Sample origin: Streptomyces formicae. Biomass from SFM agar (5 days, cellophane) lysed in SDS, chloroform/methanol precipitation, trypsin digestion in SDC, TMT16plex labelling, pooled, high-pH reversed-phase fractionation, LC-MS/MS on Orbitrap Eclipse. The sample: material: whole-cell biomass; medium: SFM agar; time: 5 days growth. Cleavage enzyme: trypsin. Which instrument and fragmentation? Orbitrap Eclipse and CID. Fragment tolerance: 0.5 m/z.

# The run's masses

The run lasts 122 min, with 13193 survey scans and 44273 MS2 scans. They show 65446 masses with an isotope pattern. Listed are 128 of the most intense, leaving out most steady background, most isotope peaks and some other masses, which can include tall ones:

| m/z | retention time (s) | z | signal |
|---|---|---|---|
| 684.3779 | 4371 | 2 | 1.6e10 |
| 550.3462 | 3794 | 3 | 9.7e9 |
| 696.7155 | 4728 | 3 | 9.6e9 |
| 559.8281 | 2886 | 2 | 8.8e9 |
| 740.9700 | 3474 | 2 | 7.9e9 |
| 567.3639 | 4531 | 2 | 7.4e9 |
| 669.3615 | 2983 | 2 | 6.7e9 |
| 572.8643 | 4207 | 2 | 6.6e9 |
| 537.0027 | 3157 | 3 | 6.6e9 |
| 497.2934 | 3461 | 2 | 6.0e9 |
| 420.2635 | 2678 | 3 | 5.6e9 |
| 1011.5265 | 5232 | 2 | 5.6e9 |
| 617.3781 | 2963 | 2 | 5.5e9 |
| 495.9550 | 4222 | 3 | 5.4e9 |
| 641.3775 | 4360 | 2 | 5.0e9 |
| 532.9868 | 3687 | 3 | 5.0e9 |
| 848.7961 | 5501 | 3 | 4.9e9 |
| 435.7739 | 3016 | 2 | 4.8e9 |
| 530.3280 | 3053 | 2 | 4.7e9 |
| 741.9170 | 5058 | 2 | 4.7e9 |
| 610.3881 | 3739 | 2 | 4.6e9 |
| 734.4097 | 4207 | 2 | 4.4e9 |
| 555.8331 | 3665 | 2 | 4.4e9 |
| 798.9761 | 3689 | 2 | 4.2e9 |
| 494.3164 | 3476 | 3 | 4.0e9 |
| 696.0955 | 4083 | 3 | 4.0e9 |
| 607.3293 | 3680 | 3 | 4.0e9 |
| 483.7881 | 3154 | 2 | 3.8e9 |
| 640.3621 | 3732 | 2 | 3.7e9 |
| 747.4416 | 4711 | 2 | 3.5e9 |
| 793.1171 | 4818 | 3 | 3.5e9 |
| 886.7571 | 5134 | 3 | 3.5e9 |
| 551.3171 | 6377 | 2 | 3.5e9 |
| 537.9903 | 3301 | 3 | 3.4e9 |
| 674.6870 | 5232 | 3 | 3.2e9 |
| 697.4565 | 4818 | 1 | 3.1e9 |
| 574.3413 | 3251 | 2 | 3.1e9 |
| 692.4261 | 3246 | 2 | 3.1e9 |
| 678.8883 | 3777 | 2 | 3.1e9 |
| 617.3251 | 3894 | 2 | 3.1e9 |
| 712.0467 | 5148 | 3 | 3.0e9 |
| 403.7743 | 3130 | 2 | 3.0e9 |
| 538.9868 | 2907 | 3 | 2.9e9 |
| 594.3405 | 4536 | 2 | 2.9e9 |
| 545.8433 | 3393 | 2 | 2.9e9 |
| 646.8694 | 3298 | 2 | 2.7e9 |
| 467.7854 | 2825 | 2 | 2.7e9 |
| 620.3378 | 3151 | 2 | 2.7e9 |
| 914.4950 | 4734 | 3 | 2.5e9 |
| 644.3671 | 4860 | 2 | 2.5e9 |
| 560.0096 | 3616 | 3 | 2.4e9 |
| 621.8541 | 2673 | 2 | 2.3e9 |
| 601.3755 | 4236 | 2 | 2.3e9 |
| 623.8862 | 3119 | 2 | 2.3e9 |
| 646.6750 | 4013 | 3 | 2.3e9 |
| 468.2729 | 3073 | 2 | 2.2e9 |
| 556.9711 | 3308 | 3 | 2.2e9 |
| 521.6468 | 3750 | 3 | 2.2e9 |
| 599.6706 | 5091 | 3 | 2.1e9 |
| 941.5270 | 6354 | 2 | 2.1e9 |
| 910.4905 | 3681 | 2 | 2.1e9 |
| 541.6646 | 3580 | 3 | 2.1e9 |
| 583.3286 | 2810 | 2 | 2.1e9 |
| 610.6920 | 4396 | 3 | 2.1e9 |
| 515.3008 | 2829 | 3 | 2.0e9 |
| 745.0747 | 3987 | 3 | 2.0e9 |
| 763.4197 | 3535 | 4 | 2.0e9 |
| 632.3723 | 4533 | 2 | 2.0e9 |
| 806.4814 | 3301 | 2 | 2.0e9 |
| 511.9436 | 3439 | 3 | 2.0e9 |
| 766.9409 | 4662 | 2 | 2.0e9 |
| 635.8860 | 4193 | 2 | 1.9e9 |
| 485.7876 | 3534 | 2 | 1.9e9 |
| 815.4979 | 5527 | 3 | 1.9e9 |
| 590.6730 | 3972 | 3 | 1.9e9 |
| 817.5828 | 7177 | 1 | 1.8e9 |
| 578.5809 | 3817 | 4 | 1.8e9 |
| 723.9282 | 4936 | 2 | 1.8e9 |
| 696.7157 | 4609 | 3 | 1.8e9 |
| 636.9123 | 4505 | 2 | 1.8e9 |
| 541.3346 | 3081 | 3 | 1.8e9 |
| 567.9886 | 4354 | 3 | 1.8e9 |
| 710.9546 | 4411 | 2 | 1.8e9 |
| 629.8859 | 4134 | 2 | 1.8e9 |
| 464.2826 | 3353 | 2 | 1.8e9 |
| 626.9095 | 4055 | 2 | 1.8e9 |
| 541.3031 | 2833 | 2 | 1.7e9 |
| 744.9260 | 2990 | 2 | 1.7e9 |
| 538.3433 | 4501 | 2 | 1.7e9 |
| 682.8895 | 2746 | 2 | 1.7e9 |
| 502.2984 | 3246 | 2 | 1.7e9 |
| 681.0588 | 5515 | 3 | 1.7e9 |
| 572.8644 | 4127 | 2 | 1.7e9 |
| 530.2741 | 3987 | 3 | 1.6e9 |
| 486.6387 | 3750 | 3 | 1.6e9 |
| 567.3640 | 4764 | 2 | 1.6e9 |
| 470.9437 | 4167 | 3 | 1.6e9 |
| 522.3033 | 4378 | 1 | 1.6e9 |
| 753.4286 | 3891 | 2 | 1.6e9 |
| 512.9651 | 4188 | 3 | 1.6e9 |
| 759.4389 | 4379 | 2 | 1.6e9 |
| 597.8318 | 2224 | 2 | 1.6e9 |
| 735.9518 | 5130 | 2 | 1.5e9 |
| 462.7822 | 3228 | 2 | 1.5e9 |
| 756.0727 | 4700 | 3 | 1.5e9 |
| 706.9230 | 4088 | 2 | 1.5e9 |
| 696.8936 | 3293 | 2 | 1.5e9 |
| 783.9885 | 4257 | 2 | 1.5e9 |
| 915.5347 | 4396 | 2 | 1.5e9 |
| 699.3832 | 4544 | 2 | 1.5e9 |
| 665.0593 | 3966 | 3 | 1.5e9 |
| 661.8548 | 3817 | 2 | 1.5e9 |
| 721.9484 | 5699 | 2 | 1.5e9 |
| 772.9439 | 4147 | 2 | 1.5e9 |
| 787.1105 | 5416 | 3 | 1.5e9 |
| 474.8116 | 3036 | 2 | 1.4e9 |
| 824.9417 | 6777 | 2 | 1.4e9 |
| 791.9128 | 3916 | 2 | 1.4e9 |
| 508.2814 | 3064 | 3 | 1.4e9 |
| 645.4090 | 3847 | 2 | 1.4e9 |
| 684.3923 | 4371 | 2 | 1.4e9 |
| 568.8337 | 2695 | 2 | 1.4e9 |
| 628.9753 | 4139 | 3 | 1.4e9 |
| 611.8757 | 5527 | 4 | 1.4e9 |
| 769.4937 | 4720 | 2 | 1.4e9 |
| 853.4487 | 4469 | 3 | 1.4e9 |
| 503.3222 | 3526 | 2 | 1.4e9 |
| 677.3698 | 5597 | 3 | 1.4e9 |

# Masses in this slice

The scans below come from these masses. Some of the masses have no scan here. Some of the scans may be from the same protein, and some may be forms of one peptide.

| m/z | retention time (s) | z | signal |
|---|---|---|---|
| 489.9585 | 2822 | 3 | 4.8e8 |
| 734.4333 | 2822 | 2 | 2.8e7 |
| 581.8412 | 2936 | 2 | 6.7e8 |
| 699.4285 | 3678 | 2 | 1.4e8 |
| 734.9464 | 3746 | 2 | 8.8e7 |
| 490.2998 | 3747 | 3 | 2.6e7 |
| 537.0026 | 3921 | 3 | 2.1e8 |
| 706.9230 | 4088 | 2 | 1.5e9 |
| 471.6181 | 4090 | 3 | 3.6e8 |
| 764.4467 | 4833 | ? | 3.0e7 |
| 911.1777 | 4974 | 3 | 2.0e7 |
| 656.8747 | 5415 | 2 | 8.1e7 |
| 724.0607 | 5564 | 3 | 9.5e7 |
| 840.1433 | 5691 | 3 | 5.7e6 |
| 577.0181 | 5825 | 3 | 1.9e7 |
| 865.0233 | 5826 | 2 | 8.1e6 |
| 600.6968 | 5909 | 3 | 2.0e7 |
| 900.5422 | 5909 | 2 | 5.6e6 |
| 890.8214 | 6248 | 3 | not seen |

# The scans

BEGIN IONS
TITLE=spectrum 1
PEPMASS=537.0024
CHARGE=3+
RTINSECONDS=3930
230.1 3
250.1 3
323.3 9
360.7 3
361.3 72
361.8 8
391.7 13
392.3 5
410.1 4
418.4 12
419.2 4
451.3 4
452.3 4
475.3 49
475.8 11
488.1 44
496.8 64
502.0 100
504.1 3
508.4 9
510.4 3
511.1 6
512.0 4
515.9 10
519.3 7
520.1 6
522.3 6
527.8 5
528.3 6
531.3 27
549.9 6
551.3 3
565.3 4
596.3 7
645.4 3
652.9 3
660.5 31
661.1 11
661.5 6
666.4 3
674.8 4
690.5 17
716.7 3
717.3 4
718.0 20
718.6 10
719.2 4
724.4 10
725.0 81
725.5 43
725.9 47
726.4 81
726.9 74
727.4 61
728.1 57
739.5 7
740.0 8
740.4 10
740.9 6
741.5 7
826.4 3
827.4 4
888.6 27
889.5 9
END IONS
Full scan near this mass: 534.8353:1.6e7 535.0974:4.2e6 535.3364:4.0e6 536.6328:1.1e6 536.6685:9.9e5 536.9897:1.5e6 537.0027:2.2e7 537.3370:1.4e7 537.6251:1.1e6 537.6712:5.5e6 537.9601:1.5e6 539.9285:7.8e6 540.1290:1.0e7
Hits:
1) (+304.21)-IIELDK(+304.21)NR | 98%
Source protein: Small ribosomal subunit protein bS1 (KY5_1952c, A0A291Q595)
Assignments:
y3++ 361.3
b1 418.4
b1 iso1 419.2
y5++ 475.3
b3 660.5
b6++ 661.1
b7++ 718.0
b5 888.6
b5 iso1 889.5

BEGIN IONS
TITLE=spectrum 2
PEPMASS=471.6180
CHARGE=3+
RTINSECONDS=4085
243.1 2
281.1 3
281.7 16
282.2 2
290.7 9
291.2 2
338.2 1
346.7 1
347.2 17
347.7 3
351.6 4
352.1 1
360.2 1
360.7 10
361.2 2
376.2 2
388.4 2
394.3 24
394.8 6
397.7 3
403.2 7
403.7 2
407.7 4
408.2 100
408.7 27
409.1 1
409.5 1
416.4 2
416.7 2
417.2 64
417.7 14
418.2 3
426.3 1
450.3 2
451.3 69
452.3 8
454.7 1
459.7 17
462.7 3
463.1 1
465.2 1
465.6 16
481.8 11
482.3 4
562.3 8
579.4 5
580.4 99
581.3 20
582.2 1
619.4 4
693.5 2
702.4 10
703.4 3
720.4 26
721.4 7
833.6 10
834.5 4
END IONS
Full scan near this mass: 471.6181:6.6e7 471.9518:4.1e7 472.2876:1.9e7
Hits:
1) (+304.21)-AWGTIEK(+304.21) | 99%
Source protein: Small ribosomal subunit protein bS1 (KY5_1952c, A0A291Q595)
Assignments:
b2++ or y2-H2O++ 281.7
y2++ 290.7
y3++ 347.2
b4++ 360.7
b1 376.2
y4++ 397.7
b5-H2O++ 408.2
b5++ 417.2
y1 451.3
y1 iso1 452.3
precursor-H2O+++ 465.6
b6++ 481.8
y2 580.4
y2 iso1 581.3
b3 619.4
b4-H2O 702.4
b4-H2O iso1 703.4
b4 720.4
b4 iso1 721.4
b5 or y5-H2O 833.6

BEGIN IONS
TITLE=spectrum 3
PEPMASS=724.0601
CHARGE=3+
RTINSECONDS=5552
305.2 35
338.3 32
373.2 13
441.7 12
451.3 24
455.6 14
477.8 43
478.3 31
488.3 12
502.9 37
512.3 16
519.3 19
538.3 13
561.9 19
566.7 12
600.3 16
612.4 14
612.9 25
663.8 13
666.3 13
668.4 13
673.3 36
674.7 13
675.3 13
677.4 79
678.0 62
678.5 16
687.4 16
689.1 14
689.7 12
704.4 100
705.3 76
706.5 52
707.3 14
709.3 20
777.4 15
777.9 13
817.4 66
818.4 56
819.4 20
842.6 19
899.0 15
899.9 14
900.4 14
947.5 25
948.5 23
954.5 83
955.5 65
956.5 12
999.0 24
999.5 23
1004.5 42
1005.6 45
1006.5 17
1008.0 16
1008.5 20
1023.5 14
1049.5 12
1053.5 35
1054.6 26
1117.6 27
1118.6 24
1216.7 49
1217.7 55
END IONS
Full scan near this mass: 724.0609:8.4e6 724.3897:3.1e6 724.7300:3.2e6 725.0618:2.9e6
Hits:
1) (+304.21)-VDEGIEGLVHISELAER | 99%
Source protein: Small ribosomal subunit protein bS1 (KY5_1952c, A0A291Q595)
Assignments:
y8++ 477.8
y4 488.3
b2 519.3
y11++ 612.4
y6 704.4
b12++ 777.4
y7 817.4
b14++ 899.0
b6 947.5
y8 954.5
b16++ 999.0
b7 1004.5
y9 1053.5
y9 iso1 1054.6
b8 1117.6
b8 iso1 1118.6
b9 1216.7

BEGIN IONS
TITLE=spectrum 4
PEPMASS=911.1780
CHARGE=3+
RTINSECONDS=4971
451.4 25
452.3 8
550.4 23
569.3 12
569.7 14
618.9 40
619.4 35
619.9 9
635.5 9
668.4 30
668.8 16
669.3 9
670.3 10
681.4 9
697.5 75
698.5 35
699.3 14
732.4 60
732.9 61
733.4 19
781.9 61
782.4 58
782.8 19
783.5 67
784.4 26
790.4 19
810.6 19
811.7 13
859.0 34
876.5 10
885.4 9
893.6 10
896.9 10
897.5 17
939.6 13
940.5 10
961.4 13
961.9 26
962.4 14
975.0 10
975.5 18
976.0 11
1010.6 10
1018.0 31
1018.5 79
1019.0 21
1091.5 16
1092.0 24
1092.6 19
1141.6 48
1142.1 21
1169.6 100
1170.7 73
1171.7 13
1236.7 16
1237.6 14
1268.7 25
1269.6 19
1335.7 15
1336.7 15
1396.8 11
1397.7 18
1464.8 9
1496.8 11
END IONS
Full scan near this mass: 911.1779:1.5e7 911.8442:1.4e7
Hits:
1) (+304.21)-HVEIPEQVVQVN(+0.98)DEIFVK(+304.21) | 95%
Source protein: Small ribosomal subunit protein bS1 (KY5_1952c, A0A291Q595)
Assignments:
y1 451.4
y1 iso1 452.3
y2 550.4
b7++ 569.3
b8++ 618.9
b9++ 668.4
b3 670.3
y3 697.5
y3 iso1 698.5
b10++ 732.4
b11++ 781.9
b4 783.5
b4 iso1 784.4
y4 810.6
b13++ 896.9
y5 939.6
b14++ 961.4
y14++ 975.5
b15++ 1018.5
b16++ 1091.5
b17++ 1141.6
y7 1169.6
y7 iso1 1170.7
b8 1236.7
b8 iso1 1237.6
y8 1268.7
y8 iso1 1269.6
b9 1335.7
b9 iso1 1336.7
y9 1396.8

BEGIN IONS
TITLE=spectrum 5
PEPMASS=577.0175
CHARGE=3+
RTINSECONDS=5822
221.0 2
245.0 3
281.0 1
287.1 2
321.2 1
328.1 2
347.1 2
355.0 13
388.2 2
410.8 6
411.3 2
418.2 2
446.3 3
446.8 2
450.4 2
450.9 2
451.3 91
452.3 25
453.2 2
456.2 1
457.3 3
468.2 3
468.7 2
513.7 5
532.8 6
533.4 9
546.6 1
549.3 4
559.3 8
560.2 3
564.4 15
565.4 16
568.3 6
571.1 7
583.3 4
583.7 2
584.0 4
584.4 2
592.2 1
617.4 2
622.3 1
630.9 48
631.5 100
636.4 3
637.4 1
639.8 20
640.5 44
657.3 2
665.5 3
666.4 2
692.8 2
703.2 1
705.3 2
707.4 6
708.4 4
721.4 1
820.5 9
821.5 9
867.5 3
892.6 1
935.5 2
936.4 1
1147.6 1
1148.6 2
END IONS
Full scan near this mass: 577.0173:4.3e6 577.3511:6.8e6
Hits:
1) (+304.21)-FLAAIDETIK(+304.21) | 99%
Source protein: Small ribosomal subunit protein bS1 (KY5_1952c, A0A291Q595)
Assignments:
b5++ 410.8
y5-H2O++ 446.3
y1 451.3
b6++ 468.2
b7++ 532.8
y2 564.4
b2 565.4
precursor-H2O+++ 571.1
b3 636.4
b3 iso1 637.4
b9++ or y9++ 639.8
y3 665.5
b4 707.4
b5 820.5
b6 935.5
b6 iso1 936.4

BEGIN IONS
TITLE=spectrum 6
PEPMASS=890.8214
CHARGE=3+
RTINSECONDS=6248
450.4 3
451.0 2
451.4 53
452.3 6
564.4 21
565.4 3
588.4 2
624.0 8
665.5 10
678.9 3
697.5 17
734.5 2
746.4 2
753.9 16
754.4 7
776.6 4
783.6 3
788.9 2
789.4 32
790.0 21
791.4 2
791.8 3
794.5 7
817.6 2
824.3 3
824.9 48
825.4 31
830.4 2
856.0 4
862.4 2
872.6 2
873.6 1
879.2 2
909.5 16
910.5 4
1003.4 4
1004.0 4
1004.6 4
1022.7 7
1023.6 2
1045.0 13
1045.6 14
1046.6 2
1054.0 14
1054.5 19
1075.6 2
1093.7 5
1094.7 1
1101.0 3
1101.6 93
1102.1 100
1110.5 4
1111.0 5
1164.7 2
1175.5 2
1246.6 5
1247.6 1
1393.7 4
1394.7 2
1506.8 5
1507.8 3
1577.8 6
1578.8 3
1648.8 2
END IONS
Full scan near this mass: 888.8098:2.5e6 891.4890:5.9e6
Compared with scan 5, this peptide measures about 941.41 Da heavier. The peaks in common include scan 5's y1, y2 and y3. Moved by the same mass, divided by the ion's charge: that scan's b2 to 1506.8 (b11 here), b3 to 1577.8 (b12 here), b4 to 1648.8 (b13 here), b7++ to 1003.4 (b16++ here).
Hits:
1) (+304.21)-VNDIGNEEAFLAAIDETIK(+304.21) | 99%
Source protein: Small ribosomal subunit protein bS1 (KY5_1952c, A0A291Q595)
Assignments:
y1 451.4
y1 iso1 452.3
y2 564.4
y2 iso1 565.4
b9++ 624.0
y3 665.5
b10++ 697.5
b4 746.4
b11++ 753.9
y4-H2O 776.6
b12++ 789.4
y4 794.5
b13++ 824.9
b14-H2O++ 872.6
y5 909.5
y5 iso1 910.5
b16++ 1003.4
y6-H2O 1004.6
y6 1022.7
y6 iso1 1023.6
b17-H2O++ 1045.0
b17++ 1054.0
y7 1093.7
y7 iso1 1094.7
b18-H2O++ 1101.6
b18++ 1110.5
y8 1164.7
b9 1246.6
b9 iso1 1247.6
b10 1393.7
b10 iso1 1394.7
b11 1506.8
b11 iso1 1507.8
b12 1577.8
b12 iso1 1578.8
b13 1648.8

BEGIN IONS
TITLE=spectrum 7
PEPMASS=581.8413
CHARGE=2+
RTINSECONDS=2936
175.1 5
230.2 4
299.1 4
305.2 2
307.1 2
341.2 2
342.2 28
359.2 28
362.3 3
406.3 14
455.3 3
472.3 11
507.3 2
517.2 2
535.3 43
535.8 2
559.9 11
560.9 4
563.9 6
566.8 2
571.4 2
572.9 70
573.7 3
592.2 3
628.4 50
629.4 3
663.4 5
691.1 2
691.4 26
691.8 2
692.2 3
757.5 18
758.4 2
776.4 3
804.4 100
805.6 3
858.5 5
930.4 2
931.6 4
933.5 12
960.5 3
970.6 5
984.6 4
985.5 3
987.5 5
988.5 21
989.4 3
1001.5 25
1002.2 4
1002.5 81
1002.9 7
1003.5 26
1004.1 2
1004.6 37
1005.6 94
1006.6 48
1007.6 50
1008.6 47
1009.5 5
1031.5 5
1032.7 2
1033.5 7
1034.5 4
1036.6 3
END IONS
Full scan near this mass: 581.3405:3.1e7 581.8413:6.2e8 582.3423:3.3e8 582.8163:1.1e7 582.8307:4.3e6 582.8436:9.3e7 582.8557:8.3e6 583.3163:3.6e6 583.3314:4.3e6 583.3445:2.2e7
Hits:
1) (+304.21)-TEGVIPSR | 99%
Source protein: Small ribosomal subunit protein bS1 (KY5_1952c, A0A291Q595)
Assignments:
y1 175.1
y3-H2O 341.2
y3-NH3 342.2
y3 359.2
b1 406.3
y4-NH3 455.3
y4 472.3
a2 507.3
b2 535.3
y5 571.4
precursor-H2O++ 572.9
b3 592.2
y6 628.4
y6 iso1 629.4
a4 663.4
b4 691.4
y7 757.5
y7 iso1 758.4
b5 804.4
b5 iso1 805.6
b7-H2O 970.6
b7 988.5
b7 iso1 989.4

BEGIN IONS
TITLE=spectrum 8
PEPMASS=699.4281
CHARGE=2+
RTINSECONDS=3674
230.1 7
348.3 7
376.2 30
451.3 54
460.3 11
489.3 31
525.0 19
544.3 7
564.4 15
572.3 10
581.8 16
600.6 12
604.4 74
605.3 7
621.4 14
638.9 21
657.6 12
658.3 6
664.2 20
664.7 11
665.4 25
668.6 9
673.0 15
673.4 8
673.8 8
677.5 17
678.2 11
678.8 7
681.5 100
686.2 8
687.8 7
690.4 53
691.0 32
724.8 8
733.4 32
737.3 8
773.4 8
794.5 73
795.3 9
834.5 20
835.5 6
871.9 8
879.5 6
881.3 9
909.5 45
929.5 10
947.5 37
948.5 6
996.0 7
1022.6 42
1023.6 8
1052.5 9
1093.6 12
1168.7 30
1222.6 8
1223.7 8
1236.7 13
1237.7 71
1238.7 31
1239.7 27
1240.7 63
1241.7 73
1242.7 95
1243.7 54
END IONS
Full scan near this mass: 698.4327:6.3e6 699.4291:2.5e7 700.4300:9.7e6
Relative to scan 5, this peptide measures about 331.19 Da lighter. The peaks in common include scan 5's y1, y2 and y3. Shifted by that mass: scan 5's b4 to 376.2 (b1 here), b5 to 489.3 (b2 here), b6 to 604.4 (b3 here).
Hits:
1) (+304.21)-AIDETIK(+304.21) | 99%
Source protein: Small ribosomal subunit protein bS1 (KY5_1952c, A0A291Q595)
Assignments:
a1 348.3
b1 376.2
y1 451.3
b2 489.3
y2 564.4
b3 604.4
b3 iso1 605.3
y3 665.4
precursor-H2O++ 690.4
b4 733.4
y4 794.5
y4 iso1 795.3
b5 834.5
b5 iso1 835.5
y5 909.5
b6-H2O 929.5
b6 947.5
b6 iso1 948.5
y6 1022.6
y6 iso1 1023.6

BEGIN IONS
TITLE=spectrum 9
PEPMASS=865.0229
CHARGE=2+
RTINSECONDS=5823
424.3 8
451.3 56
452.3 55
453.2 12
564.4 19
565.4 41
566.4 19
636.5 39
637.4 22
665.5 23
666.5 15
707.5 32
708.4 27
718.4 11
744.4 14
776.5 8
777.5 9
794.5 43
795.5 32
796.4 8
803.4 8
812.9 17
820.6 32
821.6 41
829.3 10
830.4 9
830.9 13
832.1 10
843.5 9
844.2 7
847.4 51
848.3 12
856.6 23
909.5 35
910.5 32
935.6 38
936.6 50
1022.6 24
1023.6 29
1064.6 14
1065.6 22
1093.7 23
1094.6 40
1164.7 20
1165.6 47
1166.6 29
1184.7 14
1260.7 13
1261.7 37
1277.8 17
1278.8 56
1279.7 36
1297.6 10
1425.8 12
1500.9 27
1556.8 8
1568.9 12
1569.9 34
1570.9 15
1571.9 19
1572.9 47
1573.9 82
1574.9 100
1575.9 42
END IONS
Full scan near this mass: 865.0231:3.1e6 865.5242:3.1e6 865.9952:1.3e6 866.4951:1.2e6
The same neutral mass as scan 5, in a different charge state and at about the same time. The peaks in common include that scan's b2, b3, b4, b5, b6, y1, y2 and y3.
Hits:
1) (+304.21)-FLAAIDETIK(+304.21) | 99%
Source protein: Small ribosomal subunit protein bS1 (KY5_1952c, A0A291Q595)
Assignments:
a1 424.3
y1 451.3
y2 564.4
b2 565.4
b2 iso1 566.4
b3 636.5
y3 665.5
b4 707.5
y4-H2O 776.5
y4-NH3 777.5
y4 794.5
b5 820.6
y5 909.5
b6 935.6
y6 1022.6
b7 1064.6
y7 1093.7
y8 1164.7
b8 1165.6
b8 iso1 1166.6
b9-H2O 1260.7
y9 1277.8
b9 1278.8
b9 iso1 1279.7

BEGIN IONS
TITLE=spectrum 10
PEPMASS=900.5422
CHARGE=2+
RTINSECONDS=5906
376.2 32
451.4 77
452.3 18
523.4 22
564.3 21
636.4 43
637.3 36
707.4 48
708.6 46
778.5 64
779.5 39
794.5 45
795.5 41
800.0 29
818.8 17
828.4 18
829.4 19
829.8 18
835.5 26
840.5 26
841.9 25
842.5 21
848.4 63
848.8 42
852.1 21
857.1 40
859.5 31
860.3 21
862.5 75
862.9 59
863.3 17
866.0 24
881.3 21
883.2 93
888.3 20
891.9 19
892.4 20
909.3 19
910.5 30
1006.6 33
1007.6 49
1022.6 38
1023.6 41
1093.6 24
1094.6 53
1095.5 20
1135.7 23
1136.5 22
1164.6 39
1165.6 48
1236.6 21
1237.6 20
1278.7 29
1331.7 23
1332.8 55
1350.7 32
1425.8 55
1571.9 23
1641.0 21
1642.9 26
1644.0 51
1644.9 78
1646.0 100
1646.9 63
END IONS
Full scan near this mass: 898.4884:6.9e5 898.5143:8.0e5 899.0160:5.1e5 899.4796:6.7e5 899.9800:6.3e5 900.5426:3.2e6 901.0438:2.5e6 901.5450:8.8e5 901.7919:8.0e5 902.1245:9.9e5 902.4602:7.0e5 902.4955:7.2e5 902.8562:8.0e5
Compared with scan 9, this peptide measures about 71.04 Da heavier. The peaks in common include that scan's y1, y2, y4, y6, y7 and y8. Moved by the same mass: scan 9's b2 to 636.4 (b3 here), b3 to 707.4 (b4 here), b4 to 778.5 (b5 here), b6 to 1006.6 (b7 here), b7 to 1135.7 (b8 here).
Hits:
1) (+304.21)-AFLAAIDETIK(+304.21) | 99%
Source protein: Small ribosomal subunit protein bS1 (KY5_1952c, A0A291Q595)
Assignments:
b1 376.2
y1 451.4
y1 iso1 452.3
b2 523.4
y2 564.3
b3 636.4
b4 707.4
b5 778.5
b5 iso1 779.5
y4 794.5
b7 1006.6
y6 1022.6
y7 1093.6
b8 1135.7
y8 1164.6
b9 1236.6
b9 iso1 1237.6
b10-H2O 1331.7

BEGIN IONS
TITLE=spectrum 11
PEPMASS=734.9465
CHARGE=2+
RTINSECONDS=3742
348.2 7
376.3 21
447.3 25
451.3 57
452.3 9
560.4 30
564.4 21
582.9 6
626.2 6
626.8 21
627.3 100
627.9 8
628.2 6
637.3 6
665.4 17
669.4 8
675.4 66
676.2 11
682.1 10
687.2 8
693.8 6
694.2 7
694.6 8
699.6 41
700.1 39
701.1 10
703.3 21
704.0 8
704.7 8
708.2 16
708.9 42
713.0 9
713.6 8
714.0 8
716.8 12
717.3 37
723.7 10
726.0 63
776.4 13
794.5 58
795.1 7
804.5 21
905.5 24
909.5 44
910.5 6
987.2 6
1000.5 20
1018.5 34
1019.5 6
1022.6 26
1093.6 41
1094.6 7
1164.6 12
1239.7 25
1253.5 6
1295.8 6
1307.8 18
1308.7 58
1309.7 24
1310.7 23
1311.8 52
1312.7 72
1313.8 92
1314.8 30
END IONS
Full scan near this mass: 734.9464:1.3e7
Compared with scan 8, this peptide measures about 71.04 Da heavier. The peaks in common include scan 8's b1, y1, y2, y3, y4, y5 and y6. Moved by the same mass: scan 8's b2 to 560.4 (b3 here), b3 to 675.4 (b4 here), b4 to 804.5 (b5 here), b5 to 905.5 (b6 here), b6 to 1018.5 (b7 here).
Hits:
1) (+304.21)-AAIDETIK(+304.21) | 99%
Source protein: Small ribosomal subunit protein bS1 (KY5_1952c, A0A291Q595)
Assignments:
a1 348.2
b1 376.3
b2 447.3
y1 451.3
y1 iso1 452.3
b3 560.4
y2 564.4
y3 665.4
b4 675.4
precursor-H2O++ 726.0
y4-H2O or a5 776.4
y4 794.5
b5 804.5
b6 905.5
y5 909.5
y5 iso1 910.5
b7-H2O 1000.5
b7 1018.5
b7 iso1 1019.5
y6 1022.6
y7 1093.6
y7 iso1 1094.6

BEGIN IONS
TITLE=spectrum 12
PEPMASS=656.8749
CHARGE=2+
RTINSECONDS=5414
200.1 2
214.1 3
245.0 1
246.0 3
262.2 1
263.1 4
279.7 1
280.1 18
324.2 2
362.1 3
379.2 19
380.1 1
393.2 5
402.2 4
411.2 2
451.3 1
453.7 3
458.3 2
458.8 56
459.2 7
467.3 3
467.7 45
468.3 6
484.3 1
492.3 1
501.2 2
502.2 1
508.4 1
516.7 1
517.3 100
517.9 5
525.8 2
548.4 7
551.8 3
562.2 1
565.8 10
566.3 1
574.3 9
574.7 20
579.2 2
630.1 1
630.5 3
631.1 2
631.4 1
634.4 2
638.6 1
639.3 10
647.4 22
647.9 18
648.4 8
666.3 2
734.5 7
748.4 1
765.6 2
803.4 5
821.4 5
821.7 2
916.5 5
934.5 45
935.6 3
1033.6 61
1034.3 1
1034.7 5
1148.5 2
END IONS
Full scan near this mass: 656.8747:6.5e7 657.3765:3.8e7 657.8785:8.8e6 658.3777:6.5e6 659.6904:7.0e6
Hits:
1) (+304.21)-SGVVSSIVNF | 99%
Source protein: Small ribosomal subunit protein bS1 (KY5_1952c, A0A291Q595)
Assignments:
y2-NH3 263.1
y2 280.1
y3-NH3 362.1
y3 379.2
y3 iso1 380.1
y4 492.3
b3 548.4
b4 647.4
precursor-H2O++ 647.9
b5 734.5
b6-H2O 803.4
b6 821.4
b7-H2O 916.5
b7 934.5
b7 iso1 935.6
b8 1033.6

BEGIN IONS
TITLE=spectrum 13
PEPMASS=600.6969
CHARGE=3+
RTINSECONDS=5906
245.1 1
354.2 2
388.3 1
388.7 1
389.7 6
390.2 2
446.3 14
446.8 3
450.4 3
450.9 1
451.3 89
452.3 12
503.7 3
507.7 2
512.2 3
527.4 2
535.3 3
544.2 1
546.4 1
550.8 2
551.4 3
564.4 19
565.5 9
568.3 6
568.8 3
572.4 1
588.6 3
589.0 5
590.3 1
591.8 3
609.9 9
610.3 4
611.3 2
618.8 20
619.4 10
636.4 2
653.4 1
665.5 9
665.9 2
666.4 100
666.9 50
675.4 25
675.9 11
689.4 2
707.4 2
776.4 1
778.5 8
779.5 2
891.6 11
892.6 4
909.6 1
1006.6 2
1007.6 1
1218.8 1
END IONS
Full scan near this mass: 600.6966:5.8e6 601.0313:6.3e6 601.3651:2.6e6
Same neutral mass as scan 10, at another charge and at about the same time. Recurring here: that scan's b5, b7, y1 and y2.
Hits:
1) (+304.21)-AFLAAIDETIK(+304.21) | 99%
Source protein: Small ribosomal subunit protein bS1 (KY5_1952c, A0A291Q595)
Assignments:
b5++ 389.7
b6++ or y5-H2O++ 446.3
y1 451.3
y1 iso1 452.3
b7++ 503.7
y2 564.4
y2 iso1 565.5
b8++ 568.3
b9-H2O++ 609.9
b9++ 618.8
y3 665.5
b10-H2O++ 666.4
b10++ 675.4
b4-H2O 689.4
b5 778.5
b5 iso1 779.5
b6 891.6
b6 iso1 892.6
y5 909.6
b7 1006.6
b7 iso1 1007.6

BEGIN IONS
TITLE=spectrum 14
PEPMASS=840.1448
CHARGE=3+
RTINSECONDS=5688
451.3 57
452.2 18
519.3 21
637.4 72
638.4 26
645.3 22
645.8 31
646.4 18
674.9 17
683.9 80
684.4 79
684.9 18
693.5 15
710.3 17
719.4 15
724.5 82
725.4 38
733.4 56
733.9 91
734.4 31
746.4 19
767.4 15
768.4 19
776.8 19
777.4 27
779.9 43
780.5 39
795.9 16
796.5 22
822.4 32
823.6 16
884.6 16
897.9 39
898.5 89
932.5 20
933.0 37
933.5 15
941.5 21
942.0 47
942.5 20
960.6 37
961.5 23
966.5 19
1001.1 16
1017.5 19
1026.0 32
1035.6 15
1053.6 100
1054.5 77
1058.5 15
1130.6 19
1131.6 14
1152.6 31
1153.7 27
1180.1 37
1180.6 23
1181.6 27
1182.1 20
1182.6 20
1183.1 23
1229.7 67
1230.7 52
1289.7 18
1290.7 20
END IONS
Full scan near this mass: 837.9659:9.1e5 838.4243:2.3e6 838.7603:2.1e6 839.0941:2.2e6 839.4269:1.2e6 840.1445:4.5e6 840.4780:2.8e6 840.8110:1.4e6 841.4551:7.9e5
Hits:
1) (+304.21)-VDLGGVDGLVHVSELSWK(+304.21) | 99%
Source protein: Small ribosomal subunit protein bS1 (KY5_1952c, A0A291Q595)
Assignments:
y1 451.3
y1 iso1 452.2
b2 519.3
y2 637.4
y2 iso1 638.4
y8++ 645.3
b11-H2O++ 674.9
b11++ 683.9
y3 724.5
y3 iso1 725.4
b12++ 733.9
b5 746.4
b13++ 776.8
y11++ 779.9
b15++ 897.9
a7 or b16-H2O++ 932.5
b16++ 942.0
b7 960.6
b7 iso1 961.5
y5 966.5
b8 1017.5
y6-H2O 1035.6
y6 1053.6
y6 iso1 1054.5
b9 1130.6
b9 iso1 1131.6
y7 1152.6
y7 iso1 1153.7
b10 1229.7
b10 iso1 1230.7
y8 1289.7

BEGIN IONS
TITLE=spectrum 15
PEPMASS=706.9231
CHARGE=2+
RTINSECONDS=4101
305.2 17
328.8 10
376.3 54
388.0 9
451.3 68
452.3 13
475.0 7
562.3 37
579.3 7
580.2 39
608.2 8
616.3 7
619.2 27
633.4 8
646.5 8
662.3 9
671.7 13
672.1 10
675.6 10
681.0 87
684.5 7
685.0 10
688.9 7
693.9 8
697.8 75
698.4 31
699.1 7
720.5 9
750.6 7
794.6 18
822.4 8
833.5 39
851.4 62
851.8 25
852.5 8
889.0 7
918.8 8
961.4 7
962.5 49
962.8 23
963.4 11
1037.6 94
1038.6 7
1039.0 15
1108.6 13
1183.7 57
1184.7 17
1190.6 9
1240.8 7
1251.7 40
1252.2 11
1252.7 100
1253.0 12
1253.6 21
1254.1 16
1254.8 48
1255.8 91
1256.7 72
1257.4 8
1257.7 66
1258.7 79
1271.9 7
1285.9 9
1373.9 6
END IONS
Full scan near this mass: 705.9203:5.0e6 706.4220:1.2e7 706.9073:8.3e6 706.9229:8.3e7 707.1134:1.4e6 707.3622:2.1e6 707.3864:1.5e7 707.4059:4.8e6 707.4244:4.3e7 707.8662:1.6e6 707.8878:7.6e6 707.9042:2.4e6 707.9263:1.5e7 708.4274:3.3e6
The same neutral mass as scan 2, at another charge and at about the same time. Recurring here: scan 2's b1, b3, b4, y1 and y2.
Hits:
1) (+304.21)-AWGTIEK(+304.21) | 99%
Source protein: Small ribosomal subunit protein bS1 (KY5_1952c, A0A291Q595)
Assignments:
b1 376.3
y1 451.3
y1 iso1 452.3
b2 562.3
y2 580.2
b3 619.2
y3-H2O 675.6
precursor-H2O++ 697.8
b4 720.5
y4 794.6
b5 833.5
y5 851.4
b6 962.5
y6 1037.6
y6 iso1 1038.6

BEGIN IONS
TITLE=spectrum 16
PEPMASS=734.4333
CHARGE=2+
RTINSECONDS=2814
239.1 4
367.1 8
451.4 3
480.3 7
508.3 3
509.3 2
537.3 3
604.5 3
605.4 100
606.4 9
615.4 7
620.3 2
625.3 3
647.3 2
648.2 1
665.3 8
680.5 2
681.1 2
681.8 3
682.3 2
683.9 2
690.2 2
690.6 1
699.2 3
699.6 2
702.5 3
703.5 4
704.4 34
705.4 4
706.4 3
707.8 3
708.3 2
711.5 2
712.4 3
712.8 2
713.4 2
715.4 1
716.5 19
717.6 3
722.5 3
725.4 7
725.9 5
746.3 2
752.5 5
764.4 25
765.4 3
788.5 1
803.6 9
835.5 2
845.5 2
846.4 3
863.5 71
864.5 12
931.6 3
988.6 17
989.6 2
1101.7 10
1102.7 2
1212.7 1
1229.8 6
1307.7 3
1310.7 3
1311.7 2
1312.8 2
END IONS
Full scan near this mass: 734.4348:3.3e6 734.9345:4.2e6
Hits:
1) THQIGQVVPGK(+304.21) | 99%
Source protein: Small ribosomal subunit protein bS1 (KY5_1952c, A0A291Q595)
Assignments:
b2 239.1
b3 367.1
y1 451.4
b4 480.3
y2 508.3
b5 537.3
y3 605.4
y3 iso1 606.4
y9++ 615.4
b6-H2O 647.3
b6 665.3
y4 704.4
y4 iso1 705.4
precursor-H2O++ 725.4
b7 764.4
b7 iso1 765.4
y5 803.6
b8-H2O 845.5
b8-NH3 846.4
b8 863.5
b8 iso1 864.5
y6 931.6
y7 988.6
y8 1101.7
y8 iso1 1102.7
y9 1229.8

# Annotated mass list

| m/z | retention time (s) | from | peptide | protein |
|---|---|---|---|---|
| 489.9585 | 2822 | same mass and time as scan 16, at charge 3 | THQIGQVVPGK(+304.21) | Small ribosomal subunit protein bS1 (A0A291Q595) |
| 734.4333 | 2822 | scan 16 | THQIGQVVPGK(+304.21) | Small ribosomal subunit protein bS1 (A0A291Q595) |
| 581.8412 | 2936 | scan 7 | (+304.21)-TEGVIPSR | Small ribosomal subunit protein bS1 (A0A291Q595) |
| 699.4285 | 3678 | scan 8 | (+304.21)-AIDETIK(+304.21) | Small ribosomal subunit protein bS1 (A0A291Q595) |
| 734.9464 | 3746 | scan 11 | (+304.21)-AAIDETIK(+304.21) | Small ribosomal subunit protein bS1 (A0A291Q595) |
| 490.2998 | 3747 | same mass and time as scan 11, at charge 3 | (+304.21)-AAIDETIK(+304.21) | Small ribosomal subunit protein bS1 (A0A291Q595) |
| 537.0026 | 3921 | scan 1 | (+304.21)-IIELDK(+304.21)NR | Small ribosomal subunit protein bS1 (A0A291Q595) |
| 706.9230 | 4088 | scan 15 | (+304.21)-AWGTIEK(+304.21) | Small ribosomal subunit protein bS1 (A0A291Q595) |
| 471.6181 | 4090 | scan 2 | (+304.21)-AWGTIEK(+304.21) | Small ribosomal subunit protein bS1 (A0A291Q595) |
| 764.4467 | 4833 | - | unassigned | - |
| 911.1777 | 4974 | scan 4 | (+304.21)-HVEIPEQVVQVN(+0.98)DEIFVK(+304.21) | Small ribosomal subunit protein bS1 (A0A291Q595) |
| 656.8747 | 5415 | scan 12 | (+304.21)-SGVVSSIVNF | Small ribosomal subunit protein bS1 (A0A291Q595) |
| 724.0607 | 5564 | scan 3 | (+304.21)-VDEGIEGLVHISELAER | Small ribosomal subunit protein bS1 (A0A291Q595) |
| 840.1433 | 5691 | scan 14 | (+304.21)-VDLGGVDGLVHVSELSWK(+304.21) | Small ribosomal subunit protein bS1 (A0A291Q595) |
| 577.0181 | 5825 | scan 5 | (+304.21)-FLAAIDETIK(+304.21) | Small ribosomal subunit protein bS1 (A0A291Q595) |
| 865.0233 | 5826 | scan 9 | (+304.21)-FLAAIDETIK(+304.21) | Small ribosomal subunit protein bS1 (A0A291Q595) |
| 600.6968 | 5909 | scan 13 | (+304.21)-AFLAAIDETIK(+304.21) | Small ribosomal subunit protein bS1 (A0A291Q595) |
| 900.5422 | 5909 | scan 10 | (+304.21)-AFLAAIDETIK(+304.21) | Small ribosomal subunit protein bS1 (A0A291Q595) |
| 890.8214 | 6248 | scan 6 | (+304.21)-VNDIGNEEAFLAAIDETIK(+304.21) | Small ribosomal subunit protein bS1 (A0A291Q595) |

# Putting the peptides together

- Scans 1, 2, 3, 4, 5, 6, 7, 8, 9, 10, 11, 12, 13, 14, 15 and 16: 13 peptides of Small ribosomal subunit protein bS1 (KY5_1952c, A0A291Q595). These scans cover residues 16-34, 62-69, 115-121, 176-183, 216-225, 229-246, 293-303 and 316-350 of its 503 residues.